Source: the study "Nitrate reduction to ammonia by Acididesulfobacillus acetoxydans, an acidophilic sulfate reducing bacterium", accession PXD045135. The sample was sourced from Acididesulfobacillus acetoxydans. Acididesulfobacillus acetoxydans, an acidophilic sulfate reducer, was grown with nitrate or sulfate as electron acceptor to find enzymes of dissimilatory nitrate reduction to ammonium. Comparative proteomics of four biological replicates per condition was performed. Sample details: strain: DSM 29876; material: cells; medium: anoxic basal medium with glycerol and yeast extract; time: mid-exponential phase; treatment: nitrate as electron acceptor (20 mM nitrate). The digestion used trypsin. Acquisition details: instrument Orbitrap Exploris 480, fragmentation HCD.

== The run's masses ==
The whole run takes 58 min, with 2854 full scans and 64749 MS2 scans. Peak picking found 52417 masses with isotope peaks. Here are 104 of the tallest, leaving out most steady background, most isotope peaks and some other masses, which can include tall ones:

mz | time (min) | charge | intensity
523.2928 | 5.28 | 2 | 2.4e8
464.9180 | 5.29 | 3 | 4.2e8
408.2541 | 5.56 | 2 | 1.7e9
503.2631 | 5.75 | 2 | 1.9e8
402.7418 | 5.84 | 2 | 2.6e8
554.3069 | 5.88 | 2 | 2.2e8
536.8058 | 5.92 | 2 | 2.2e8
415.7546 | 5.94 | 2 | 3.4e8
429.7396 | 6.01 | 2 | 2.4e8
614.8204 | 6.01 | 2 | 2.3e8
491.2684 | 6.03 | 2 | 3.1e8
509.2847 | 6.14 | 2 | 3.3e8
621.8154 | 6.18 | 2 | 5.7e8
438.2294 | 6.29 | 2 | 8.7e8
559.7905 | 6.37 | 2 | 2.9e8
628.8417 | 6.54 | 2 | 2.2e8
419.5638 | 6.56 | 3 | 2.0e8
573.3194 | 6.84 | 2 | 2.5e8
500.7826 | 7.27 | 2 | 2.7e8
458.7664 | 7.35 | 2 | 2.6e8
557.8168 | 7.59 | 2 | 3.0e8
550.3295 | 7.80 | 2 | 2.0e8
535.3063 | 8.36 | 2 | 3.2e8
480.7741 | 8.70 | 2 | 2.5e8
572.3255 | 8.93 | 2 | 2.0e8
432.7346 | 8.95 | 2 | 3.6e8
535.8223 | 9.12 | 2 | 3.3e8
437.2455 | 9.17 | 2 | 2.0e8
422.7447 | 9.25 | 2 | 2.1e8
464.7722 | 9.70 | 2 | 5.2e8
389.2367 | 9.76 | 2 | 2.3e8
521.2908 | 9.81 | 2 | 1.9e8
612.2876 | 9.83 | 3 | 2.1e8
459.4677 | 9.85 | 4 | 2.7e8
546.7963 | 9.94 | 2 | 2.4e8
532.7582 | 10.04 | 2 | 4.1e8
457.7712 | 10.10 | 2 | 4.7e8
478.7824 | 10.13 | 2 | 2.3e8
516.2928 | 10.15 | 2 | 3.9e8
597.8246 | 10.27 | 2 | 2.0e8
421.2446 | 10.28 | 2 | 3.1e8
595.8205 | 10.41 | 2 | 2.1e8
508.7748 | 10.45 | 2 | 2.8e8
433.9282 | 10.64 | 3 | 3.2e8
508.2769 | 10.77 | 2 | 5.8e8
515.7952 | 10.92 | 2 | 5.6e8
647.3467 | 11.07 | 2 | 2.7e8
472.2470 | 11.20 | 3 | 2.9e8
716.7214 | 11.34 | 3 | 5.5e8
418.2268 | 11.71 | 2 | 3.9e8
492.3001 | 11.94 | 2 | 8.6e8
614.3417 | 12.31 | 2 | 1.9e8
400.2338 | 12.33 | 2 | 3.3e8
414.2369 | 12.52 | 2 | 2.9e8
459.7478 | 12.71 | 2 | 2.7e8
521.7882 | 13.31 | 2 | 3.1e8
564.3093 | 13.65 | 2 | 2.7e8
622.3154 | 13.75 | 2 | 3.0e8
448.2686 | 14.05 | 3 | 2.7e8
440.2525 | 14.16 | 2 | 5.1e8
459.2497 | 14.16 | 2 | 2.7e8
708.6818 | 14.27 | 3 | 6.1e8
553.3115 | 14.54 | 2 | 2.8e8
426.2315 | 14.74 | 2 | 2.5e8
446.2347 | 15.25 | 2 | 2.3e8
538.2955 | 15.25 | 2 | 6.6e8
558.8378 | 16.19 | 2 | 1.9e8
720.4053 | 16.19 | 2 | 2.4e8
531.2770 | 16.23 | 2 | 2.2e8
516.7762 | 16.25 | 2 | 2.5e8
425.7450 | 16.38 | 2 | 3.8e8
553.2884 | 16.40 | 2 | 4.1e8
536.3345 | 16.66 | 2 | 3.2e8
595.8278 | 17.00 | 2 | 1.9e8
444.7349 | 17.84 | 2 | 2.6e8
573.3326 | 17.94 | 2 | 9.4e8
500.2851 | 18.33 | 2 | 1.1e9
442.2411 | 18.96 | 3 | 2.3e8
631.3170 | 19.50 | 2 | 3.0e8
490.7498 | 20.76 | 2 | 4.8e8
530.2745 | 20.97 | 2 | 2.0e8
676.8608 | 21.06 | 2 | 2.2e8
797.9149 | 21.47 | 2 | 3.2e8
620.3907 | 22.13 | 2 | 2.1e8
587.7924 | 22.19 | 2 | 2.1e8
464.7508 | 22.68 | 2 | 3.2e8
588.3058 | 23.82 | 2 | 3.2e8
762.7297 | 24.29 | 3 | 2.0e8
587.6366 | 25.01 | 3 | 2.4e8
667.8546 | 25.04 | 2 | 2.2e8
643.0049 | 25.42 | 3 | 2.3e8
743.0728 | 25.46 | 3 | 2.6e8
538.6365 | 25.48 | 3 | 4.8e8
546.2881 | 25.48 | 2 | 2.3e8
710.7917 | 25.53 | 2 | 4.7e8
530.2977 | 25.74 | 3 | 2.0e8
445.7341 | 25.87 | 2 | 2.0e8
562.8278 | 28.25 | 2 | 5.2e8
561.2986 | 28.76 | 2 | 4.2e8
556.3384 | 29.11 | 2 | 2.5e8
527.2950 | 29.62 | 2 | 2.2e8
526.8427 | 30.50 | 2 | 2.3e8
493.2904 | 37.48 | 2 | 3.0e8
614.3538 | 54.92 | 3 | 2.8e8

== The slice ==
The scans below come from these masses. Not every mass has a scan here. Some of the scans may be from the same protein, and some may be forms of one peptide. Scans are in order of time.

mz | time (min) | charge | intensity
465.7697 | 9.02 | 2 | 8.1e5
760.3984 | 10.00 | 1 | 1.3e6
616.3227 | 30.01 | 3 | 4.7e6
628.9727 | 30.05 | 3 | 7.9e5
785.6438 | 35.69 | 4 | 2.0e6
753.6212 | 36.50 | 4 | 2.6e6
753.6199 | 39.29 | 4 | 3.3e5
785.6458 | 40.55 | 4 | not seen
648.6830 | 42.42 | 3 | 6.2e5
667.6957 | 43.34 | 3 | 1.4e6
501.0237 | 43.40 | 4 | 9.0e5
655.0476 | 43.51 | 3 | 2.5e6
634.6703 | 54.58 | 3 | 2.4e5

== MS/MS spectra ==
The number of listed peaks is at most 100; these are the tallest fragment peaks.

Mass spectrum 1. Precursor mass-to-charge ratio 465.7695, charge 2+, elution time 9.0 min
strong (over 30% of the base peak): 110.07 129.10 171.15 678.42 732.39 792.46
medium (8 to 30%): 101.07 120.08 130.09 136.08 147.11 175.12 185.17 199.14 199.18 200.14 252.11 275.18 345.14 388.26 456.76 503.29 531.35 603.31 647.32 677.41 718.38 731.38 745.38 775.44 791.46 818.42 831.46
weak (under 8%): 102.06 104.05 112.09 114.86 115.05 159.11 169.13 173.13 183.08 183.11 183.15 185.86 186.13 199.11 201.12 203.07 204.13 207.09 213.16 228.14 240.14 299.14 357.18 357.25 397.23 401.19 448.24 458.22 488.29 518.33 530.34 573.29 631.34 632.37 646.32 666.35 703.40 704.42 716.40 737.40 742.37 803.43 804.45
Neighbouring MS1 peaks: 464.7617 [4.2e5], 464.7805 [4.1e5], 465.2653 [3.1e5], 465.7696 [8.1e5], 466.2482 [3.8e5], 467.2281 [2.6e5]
Best match: VVTQDLAGK
Confidence: very high, 99%
Runners-up: none in contention
Protein: CobQ/CobB/MinD/ParA nucleotide binding domain protein (DEACI_0223, A0A8S0X144)
Fragment assignments: 101.07 [immonium Q], 129.10 [y1-H2O], 130.09 [y1-NH3], 147.11 [y1], 171.15 [a2], 186.13 [y2-H2O], 199.14 [b2], 204.13 [y2], 275.18 [y3], 345.14 [internal TQD], 388.26 [y4], 456.76 [precursor-H2O^2], 458.22 [internal TQDL], 503.29 [y5], 631.34 [y6], 732.39 [y7], 831.46 [y8]

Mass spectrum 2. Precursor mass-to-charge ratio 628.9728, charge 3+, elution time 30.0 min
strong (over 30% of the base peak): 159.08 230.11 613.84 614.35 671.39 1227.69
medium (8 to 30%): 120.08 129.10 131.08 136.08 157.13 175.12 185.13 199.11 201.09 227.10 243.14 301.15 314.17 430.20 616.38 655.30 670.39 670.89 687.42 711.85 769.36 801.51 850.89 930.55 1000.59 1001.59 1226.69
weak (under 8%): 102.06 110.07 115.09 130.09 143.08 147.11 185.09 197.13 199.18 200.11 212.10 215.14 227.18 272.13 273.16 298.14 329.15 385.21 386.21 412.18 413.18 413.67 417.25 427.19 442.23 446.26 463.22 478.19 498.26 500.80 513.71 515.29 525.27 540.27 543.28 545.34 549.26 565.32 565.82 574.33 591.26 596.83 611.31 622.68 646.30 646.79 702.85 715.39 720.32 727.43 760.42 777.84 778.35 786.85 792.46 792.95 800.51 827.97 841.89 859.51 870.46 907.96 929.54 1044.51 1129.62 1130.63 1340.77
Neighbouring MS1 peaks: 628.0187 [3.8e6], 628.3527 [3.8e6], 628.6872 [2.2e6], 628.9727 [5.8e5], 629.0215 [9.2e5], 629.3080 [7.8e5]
Best match: ALYDLPDEAVSVQAVEK, carrying a calcium ion in place of two protons (+37.947 Da) at an undetermined site
Confidence: high, 90%
Runners-up: none in contention
Protein: CobQ/CobB/MinD/ParA nucleotide binding domain protein (DEACI_0223, A0A8S0X144)
Fragment assignments: 102.06 [immonium E], 129.10 [y1-H2O], 130.09 [y1-NH3], 136.08 [immonium Y], 147.11 [y1], 157.13 [a2], 185.13 [b2], 446.26 [y4], 463.22 [b4], 549.26 [y10^2], 574.33 [y5], 646.30 [y12-H2O^2], 646.79 [y12-NH3^2], 655.30 [y12^2], 702.85 [y13-H2O^2], 711.85 [y13^2], 760.42 [y7], 769.36 [y14^2], 841.89 [y15-H2O^2], 850.89 [y15^2]

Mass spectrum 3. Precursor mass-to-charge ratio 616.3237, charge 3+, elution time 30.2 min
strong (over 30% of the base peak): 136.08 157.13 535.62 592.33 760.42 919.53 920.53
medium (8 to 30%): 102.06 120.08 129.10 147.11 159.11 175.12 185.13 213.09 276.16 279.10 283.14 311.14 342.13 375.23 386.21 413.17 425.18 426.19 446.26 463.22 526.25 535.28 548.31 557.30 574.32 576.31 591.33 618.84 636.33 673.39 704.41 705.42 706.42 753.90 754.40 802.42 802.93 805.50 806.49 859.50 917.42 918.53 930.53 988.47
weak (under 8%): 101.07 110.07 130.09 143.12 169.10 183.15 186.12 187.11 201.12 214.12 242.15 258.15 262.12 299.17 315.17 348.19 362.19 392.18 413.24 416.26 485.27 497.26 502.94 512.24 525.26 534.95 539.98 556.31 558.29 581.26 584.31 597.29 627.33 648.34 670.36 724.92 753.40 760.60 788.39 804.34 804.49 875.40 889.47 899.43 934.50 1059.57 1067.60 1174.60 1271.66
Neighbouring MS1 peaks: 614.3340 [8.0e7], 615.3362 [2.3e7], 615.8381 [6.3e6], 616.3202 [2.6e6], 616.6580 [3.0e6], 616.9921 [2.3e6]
Compared with scan 2, the neutral mass is about 37.95 Da lighter. The peaks in common include that scan's b2, b4, y1, y4, y5 and y7. Shifted by that mass, divided by the ion's charge: scan 2's y12^2 to 636.33.
Best match: ALYDLPDEAVSVQAVEK
Confidence: very high, 99%
Runners-up: none in contention
Protein: CobQ/CobB/MinD/ParA nucleotide binding domain protein (DEACI_0223, A0A8S0X144)
Fragment assignments: 101.07 [immonium Q], 102.06 [immonium E], 129.10 [y1-H2O], 130.09 [y1-NH3], 136.08 [immonium Y], 147.11 [y1], 157.13 [a2], 185.13 [b2], 258.15 [y2-H2O], 276.16 [y2], 299.17 [internal VQA], 315.17 [internal SVQ], 342.13 [internal PDE], 348.19 [b3], 375.23 [y3], 386.21 [internal SVQA], 392.18 [internal LYD], 413.17 [internal PDEA], 446.26 [y4], 463.22 [b4], 512.24 [internal PDEAV], 548.31 [a5], 556.31 [y5-H2O], 557.30 [y5-NH3], 574.32 [y5], 576.31 [b5], 627.33 [y12-H2O^2], 636.33 [y12^2], 673.39 [y6], 760.42 [y7], 788.39 [b7], 859.50 [y8], 899.43 [b8-H2O], 917.42 [b8], 930.53 [y9], 988.47 [b9], 1059.57 [y10], 1174.60 [y11], 1271.66 [y12]

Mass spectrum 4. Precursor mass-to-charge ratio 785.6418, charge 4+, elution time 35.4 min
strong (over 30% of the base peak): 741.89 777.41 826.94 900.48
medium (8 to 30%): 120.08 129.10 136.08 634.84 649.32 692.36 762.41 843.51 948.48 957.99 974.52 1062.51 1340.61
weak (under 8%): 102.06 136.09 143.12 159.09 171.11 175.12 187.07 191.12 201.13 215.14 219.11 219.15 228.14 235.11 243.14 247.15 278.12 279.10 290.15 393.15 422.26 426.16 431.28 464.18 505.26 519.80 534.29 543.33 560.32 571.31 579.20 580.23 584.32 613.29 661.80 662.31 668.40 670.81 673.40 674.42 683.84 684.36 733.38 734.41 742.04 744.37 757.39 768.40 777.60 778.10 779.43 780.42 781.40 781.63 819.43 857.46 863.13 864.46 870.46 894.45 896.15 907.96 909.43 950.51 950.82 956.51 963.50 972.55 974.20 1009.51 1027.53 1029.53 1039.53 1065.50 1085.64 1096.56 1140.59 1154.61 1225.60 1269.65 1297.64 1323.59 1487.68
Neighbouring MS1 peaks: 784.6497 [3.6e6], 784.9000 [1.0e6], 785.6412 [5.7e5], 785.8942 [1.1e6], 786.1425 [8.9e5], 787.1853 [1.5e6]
Best match: KYLEDLGENYDFVAVDTEAGLEHISRR
Confidence: very high, 99%
Runners-up: none in contention
Protein: CobQ/CobB/MinD/ParA nucleotide binding domain protein (DEACI_0223, A0A8S0X144)
Fragment assignments: 102.06 [immonium E], 120.08 [immonium F], 136.08 [immonium Y], 143.12 [internal LG-CO], 171.11 [internal LG], 175.12 [y1], 187.07 [internal GE], 201.13 [internal IS], 219.15 [internal FV-CO], 247.15 [internal FV], 278.12 [internal NY], 279.10 [internal YD], 464.18 [internal GENY], 519.80 [y9^2], 534.29 [b4], 584.32 [y10^2], 613.29 [b10^2], 634.84 [y11^2], 649.32 [b5], 661.80 [b11-H2O^2], 668.40 [y5], 670.81 [b11^2], 683.84 [y12-NH3^2], 692.36 [y12^2], 733.38 [y13-NH3^2], 734.41 [a6], 741.89 [y13^2], 762.41 [b6], 768.40 [y14-H2O^2], 777.41 [y14^2], 779.43 [y6-H2O], 780.42 [y6-NH3], 819.43 [b7], 826.94 [y15^2], 900.48 [y16^2], 948.48 [b8], 957.99 [y17^2], 1039.53 [y18^2], 1062.51 [b9], 1225.60 [b10], 1323.59 [b11-NH3], 1340.61 [b11], 1487.68 [b12]
Probable co-eluting peptide: EILRPGMTELELEGLLEGKAR/3 at m/z 785.44, with 243.14 [b2], 431.28 [y4], 560.32 [y5], 673.40 [y6], 843.51 [y8], 972.55 [y9], 1027.53 [b9], 1085.64 [y10], 1269.65 [b11]

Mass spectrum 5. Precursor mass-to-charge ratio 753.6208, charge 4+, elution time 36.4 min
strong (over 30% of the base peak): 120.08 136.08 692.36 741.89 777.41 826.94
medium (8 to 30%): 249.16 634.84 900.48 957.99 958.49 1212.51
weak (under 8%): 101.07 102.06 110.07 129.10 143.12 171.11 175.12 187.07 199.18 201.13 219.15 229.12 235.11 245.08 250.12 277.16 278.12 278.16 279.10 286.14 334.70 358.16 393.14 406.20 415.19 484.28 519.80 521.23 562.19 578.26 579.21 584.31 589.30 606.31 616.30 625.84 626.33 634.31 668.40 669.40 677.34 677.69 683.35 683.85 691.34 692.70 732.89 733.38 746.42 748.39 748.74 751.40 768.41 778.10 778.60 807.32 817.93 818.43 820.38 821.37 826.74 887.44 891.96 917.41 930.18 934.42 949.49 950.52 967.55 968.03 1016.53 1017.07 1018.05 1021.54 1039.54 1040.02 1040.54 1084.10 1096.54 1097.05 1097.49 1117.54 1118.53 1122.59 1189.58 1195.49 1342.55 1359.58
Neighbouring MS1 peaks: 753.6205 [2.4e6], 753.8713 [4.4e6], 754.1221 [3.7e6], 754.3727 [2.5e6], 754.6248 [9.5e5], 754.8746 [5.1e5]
Compared with scan 4, the neutral mass is about 128.08 Da lighter. The peaks in common include scan 4's y11^2, y12^2, y13^2, y14^2, y15^2, y16^2, y17^2 and y18^2. Shifted by that mass: that scan's b4 to 406.20 (b3 here), b5 to 521.23 (b4 here), b6 to 634.31 (b5 here), b7 to 691.34 (b6 here), b8 to 820.38 (b7 here).
Best match: YLEDLGENYDFVAVDTEAGLEHISRR
Confidence: very high, 99%
Runners-up: none in contention
Protein: CobQ/CobB/MinD/ParA nucleotide binding domain protein (DEACI_0223, A0A8S0X144)
Fragment assignments: 102.06 [immonium E], 110.07 [immonium H], 120.08 [immonium F], 136.08 [immonium Y], 143.12 [internal LG-CO], 171.11 [internal LG], 175.12 [y1], 187.07 [internal GE], 201.13 [internal IS], 229.12 [internal DL], 245.08 [internal ED], 249.16 [a2], 277.16 [b2], 278.12 [internal NY], 279.10 [internal YD], 286.14 [internal DLG], 334.70 [y5^2], 358.16 [internal LED], 393.14 [internal NYD], 406.20 [b3], 415.19 [internal EDLG], 484.28 [y8^2], 519.80 [y9^2], 521.23 [b4], 584.31 [y10^2], 616.30 [b5-H2O], 625.84 [y11-H2O^2], 626.33 [y11-NH3^2], 634.31 [b5], 634.84 [y11^2], 668.40 [y5], 683.35 [y12-H2O^2], 683.85 [y12-NH3^2], 691.34 [b6], 692.36 [y12^2], 732.89 [y13-H2O^2], 733.38 [y13-NH3^2], 741.89 [y13^2], 768.41 [y14-H2O^2], 777.41 [y14^2], 817.93 [y15-H2O^2], 818.43 [y15-NH3^2], 820.38 [b7], 826.94 [y15^2], 891.96 [y16-NH3^2], 900.48 [y16^2], 934.42 [b8], 949.49 [y17-NH3^2], 950.52 [y8-NH3], 957.99 [y17^2], 958.49 [y17^2 isotope], 967.55 [y8], 1039.54 [y18^2], 1096.54 [y19^2], 1097.49 [b9], 1189.58 [y21^2], 1195.49 [b10-NH3], 1212.51 [b10], 1342.55 [b11-NH3], 1359.58 [b11]

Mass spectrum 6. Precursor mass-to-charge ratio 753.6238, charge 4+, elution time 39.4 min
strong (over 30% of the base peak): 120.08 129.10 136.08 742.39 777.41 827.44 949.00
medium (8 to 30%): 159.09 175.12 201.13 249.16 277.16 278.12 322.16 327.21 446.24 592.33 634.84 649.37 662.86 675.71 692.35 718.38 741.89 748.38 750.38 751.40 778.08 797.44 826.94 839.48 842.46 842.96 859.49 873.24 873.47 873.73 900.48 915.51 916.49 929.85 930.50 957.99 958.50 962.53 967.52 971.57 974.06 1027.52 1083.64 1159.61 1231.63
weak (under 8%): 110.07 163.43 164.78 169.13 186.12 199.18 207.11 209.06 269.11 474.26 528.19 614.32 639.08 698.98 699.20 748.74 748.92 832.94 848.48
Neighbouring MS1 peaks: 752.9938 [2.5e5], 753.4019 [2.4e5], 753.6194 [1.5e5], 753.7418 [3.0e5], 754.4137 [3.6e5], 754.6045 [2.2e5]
Same precursor as scan 5, but 3 min later. The peaks in common include that scan's y1, y11^2, y12^2, y13^2, y14^2, y15^2, y16^2 and y17^2.
Best match: YLEDLGENYDFVAVDTEAGLEHISRR
Confidence: high, 90%
Runners-up: none in contention
Protein: CobQ/CobB/MinD/ParA nucleotide binding domain protein (DEACI_0223, A0A8S0X144)
Fragment assignments: 110.07 [immonium H], 120.08 [immonium F], 136.08 [immonium Y], 175.12 [y1], 249.16 [a2], 277.16 [b2], 634.84 [y11^2], 692.35 [y12^2], 741.89 [y13^2], 742.39 [y13^2 isotope], 777.41 [y14^2], 797.44 [y6], 826.94 [y15^2], 827.44 [y15^2 isotope], 900.48 [y16^2], 957.99 [y17^2], 958.50 [y17^2 isotope]

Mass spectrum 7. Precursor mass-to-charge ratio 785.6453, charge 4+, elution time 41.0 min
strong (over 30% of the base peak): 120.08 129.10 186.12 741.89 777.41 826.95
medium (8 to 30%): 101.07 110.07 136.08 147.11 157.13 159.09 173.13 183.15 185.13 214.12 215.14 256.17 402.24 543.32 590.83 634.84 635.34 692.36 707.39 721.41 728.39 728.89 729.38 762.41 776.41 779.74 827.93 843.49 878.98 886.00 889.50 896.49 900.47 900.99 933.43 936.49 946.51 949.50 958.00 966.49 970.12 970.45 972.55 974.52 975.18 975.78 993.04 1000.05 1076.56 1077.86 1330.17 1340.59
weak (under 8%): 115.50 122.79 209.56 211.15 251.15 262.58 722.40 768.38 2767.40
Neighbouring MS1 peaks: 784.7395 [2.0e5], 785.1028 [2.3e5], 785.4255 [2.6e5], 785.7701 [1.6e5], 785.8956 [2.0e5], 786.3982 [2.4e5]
Same precursor as scan 4, but 6 min later. Recurring here: scan 4's b11, y11^2, y12^2, y13^2, y14^2, y15^2, y16^2 and y17^2.
Best match: KYLEDLGENYDFVAVDTEAGLEHISRR
Confidence: high, 90%
Runners-up: none in contention
Protein: CobQ/CobB/MinD/ParA nucleotide binding domain protein (DEACI_0223, A0A8S0X144)
Fragment assignments: 110.07 [immonium H], 120.08 [immonium F], 136.08 [immonium Y], 634.84 [y11^2], 692.36 [y12^2], 741.89 [y13^2], 762.41 [b6], 777.41 [y14^2], 826.95 [y15^2], 900.47 [y16^2], 958.00 [y17^2], 1340.59 [b11]

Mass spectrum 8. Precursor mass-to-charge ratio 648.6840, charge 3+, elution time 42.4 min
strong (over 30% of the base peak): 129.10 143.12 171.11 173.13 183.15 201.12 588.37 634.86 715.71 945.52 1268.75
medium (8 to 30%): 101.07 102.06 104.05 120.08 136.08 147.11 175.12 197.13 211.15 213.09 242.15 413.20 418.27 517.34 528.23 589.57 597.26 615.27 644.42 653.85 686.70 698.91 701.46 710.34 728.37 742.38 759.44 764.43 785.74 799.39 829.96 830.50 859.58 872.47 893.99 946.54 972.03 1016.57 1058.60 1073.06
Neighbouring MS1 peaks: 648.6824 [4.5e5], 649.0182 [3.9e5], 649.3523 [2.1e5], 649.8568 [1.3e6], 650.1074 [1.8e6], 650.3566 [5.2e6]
Best match: TVPDSLDSLADEIAVTGLK
Confidence: very high, 98%
Runners-up: none in contention
Protein: CobQ/CobB/MinD/ParA nucleotide binding domain protein (DEACI_0223, A0A8S0X144)
Fragment assignments: 102.06 [immonium E], 129.10 [y1-H2O], 147.11 [y1], 173.13 [a2], 201.12 [b2], 413.20 [b4], 418.27 [y4], 517.34 [y5], 528.23 [internal PDSLD], 588.37 [y6], 615.27 [internal PDSLDS], 701.46 [y7], 710.34 [b7-H2O], 830.50 [y8], 872.47 [y17^2], 945.52 [y9], 1016.57 [y10]

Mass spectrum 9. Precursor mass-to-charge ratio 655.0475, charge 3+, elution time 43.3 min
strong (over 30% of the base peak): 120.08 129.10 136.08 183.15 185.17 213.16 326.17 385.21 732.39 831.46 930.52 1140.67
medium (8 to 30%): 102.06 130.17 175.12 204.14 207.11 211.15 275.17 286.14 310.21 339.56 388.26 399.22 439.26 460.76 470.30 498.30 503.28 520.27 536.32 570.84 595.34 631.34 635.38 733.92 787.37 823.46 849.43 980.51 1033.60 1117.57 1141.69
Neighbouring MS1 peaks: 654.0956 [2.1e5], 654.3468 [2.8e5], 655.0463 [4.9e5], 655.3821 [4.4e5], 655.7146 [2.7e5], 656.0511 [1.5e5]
Relative to scan 1, the neutral mass is about 1032.60 Da heavier. Recurring here: that scan's y2, y3, y4, y5, y6, y7 and y8.
Best match: VIGDIPLDPLVVTQDLAGK
Confidence: very high, 99%
Runners-up: none in contention
Protein: CobQ/CobB/MinD/ParA nucleotide binding domain protein (DEACI_0223, A0A8S0X144)
Fragment assignments: 129.10 [y1-H2O], 183.15 [internal IP-CO], 185.17 [a2], 204.14 [y2], 211.15 [internal IP], 213.16 [b2], 275.17 [y3], 286.14 [internal IGD], 310.21 [internal PLV], 326.17 [internal DIP], 385.21 [b4], 388.26 [y4], 399.22 [internal IGDI], 470.30 [a5], 498.30 [b5], 503.28 [y5], 570.84 [y11^2], 631.34 [y6], 732.39 [y7], 823.46 [b8], 831.46 [y8], 930.52 [y9], 1033.60 [b10], 1140.67 [y11]

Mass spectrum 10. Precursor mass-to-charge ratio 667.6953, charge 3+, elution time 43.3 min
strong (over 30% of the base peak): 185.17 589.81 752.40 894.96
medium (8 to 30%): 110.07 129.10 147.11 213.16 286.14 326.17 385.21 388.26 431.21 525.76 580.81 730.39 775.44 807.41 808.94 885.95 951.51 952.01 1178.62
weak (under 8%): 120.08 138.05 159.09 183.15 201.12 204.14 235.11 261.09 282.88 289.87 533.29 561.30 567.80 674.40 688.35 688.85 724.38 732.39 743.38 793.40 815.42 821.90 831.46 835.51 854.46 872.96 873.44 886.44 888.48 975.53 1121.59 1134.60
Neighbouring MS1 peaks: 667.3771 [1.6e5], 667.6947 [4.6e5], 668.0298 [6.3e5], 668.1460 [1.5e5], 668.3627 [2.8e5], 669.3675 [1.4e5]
Best match: unknown

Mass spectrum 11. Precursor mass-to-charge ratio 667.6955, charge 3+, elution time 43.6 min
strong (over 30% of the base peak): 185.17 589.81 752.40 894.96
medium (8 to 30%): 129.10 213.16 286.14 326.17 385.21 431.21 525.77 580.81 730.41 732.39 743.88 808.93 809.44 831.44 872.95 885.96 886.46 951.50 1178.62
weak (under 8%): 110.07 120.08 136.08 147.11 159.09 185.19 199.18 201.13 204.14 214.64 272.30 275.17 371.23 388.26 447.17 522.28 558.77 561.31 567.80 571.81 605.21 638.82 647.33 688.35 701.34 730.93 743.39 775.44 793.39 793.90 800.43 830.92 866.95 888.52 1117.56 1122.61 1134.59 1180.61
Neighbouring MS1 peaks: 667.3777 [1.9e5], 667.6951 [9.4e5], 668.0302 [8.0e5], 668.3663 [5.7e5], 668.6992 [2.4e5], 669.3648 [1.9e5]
Against scan 9, the neutral mass is about 37.94 Da heavier. Shared peaks include scan 9's b2, b4, y2, y3 and y4. Moved by the same mass, divided by the ion's charge: that scan's y11 to 1178.62, y11^2 to 589.81.
Best match: VIGDIPLDPLVVTQDLAGK with a calcium ion in place of two protons (+37.947 Da); the site is not settled
Confidence: high, 90%
Runners-up: none in contention
Protein: CobQ/CobB/MinD/ParA nucleotide binding domain protein (DEACI_0223, A0A8S0X144)
Fragment assignments: 129.10 [y1-H2O], 147.11 [y1], 185.17 [a2], 204.14 [y2], 213.16 [b2], 275.17 [y3], 286.14 [internal IGD], 326.17 [internal DIP], 371.23 [y4-NH3], 385.21 [b4], 388.26 [y4], 580.81 [y11-H2O^2], 589.81 [y11^2], 638.82 [y12-NH3^2], 647.33 [y12^2], 743.39 [y14-H2O^2], 743.88 [y14-NH3^2], 752.40 [y14^2], 800.43 [y15-NH3^2], 808.93 [y15^2], 809.44 [y15^2 isotope], 885.96 [y17-H2O^2], 886.46 [y17-NH3^2], 894.96 [y17^2], 951.50 [y18^2], 1178.62 [y11]

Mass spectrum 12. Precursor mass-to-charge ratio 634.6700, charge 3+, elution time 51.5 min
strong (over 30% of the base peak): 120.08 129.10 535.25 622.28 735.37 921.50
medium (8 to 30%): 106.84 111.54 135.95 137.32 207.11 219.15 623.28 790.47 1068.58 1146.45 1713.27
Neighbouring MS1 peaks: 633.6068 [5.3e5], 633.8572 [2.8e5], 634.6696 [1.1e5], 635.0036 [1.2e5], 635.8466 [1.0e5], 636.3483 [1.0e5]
Best match: TIPHIDIMFVISDSSAR
Confidence: high, 90%
Runners-up: none in contention
Protein: CobQ/CobB/MinD/ParA nucleotide binding domain protein (DEACI_0223, A0A8S0X144)
Fragment assignments: 120.08 [immonium F], 535.25 [y5], 622.28 [y6], 735.37 [y7], 921.50 [b8]

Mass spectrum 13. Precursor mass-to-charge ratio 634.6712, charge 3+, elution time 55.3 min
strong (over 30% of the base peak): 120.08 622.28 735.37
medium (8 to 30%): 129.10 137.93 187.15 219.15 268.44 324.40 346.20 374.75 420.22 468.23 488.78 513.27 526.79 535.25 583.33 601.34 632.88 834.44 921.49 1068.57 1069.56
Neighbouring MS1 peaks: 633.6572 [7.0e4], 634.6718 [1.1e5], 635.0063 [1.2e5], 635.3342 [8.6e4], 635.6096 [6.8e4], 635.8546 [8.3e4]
Same precursor as scan 12, but 4 min later. Shared peaks include that scan's b8, y5, y6 and y7.
Best match: TIPHIDIMFVISDSSAR
Confidence: high, 90%
Runners-up: none in contention
Protein: CobQ/CobB/MinD/ParA nucleotide binding domain protein (DEACI_0223, A0A8S0X144)
Fragment assignments: 120.08 [immonium F], 187.15 [a2], 420.22 [y4], 535.25 [y5], 622.28 [y6], 735.37 [y7], 834.44 [y8], 921.49 [b8], 1068.57 [b9]

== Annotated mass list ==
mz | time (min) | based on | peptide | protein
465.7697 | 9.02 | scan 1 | VVTQDLAGK | CobQ/CobB/MinD/ParA nucleotide binding domain protein (A0A8S0X144)
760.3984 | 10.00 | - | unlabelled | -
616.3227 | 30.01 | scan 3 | ALYDLPDEAVSVQAVEK | CobQ/CobB/MinD/ParA nucleotide binding domain protein (A0A8S0X144)
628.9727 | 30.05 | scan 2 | ALYDLPDEAVSVQAVEK and a calcium ion in place of two protons (+37.947 Da), position not fixed by the fragments | CobQ/CobB/MinD/ParA nucleotide binding domain protein (A0A8S0X144)
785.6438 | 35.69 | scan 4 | KYLEDLGENYDFVAVDTEAGLEHISRR | CobQ/CobB/MinD/ParA nucleotide binding domain protein (A0A8S0X144)
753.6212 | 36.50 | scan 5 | YLEDLGENYDFVAVDTEAGLEHISRR | CobQ/CobB/MinD/ParA nucleotide binding domain protein (A0A8S0X144)
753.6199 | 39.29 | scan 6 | YLEDLGENYDFVAVDTEAGLEHISRR | CobQ/CobB/MinD/ParA nucleotide binding domain protein (A0A8S0X144)
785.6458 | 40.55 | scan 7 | KYLEDLGENYDFVAVDTEAGLEHISRR | CobQ/CobB/MinD/ParA nucleotide binding domain protein (A0A8S0X144)
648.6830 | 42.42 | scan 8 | TVPDSLDSLADEIAVTGLK | CobQ/CobB/MinD/ParA nucleotide binding domain protein (A0A8S0X144)
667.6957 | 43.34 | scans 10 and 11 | VIGDIPLDPLVVTQDLAGK plus a calcium ion in place of two protons (+37.947 Da), site not determined | CobQ/CobB/MinD/ParA nucleotide binding domain protein (A0A8S0X144)
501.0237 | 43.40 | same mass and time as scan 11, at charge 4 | VIGDIPLDPLVVTQDLAGK plus a calcium ion in place of two protons (+37.947 Da), site not determined | CobQ/CobB/MinD/ParA nucleotide binding domain protein (A0A8S0X144)
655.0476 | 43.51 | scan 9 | VIGDIPLDPLVVTQDLAGK | CobQ/CobB/MinD/ParA nucleotide binding domain protein (A0A8S0X144)
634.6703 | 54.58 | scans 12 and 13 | TIPHIDIMFVISDSSAR | CobQ/CobB/MinD/ParA nucleotide binding domain protein (A0A8S0X144)

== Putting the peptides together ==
- Scans 1, 2, 3, 4, 5, 6, 7, 8, 9, 11, 12 and 13: 7 peptides of CobQ/CobB/MinD/ParA nucleotide binding domain protein (DEACI_0223, A0A8S0X144). These scans cover residues 118-161 and 190-244 of its 253 residues.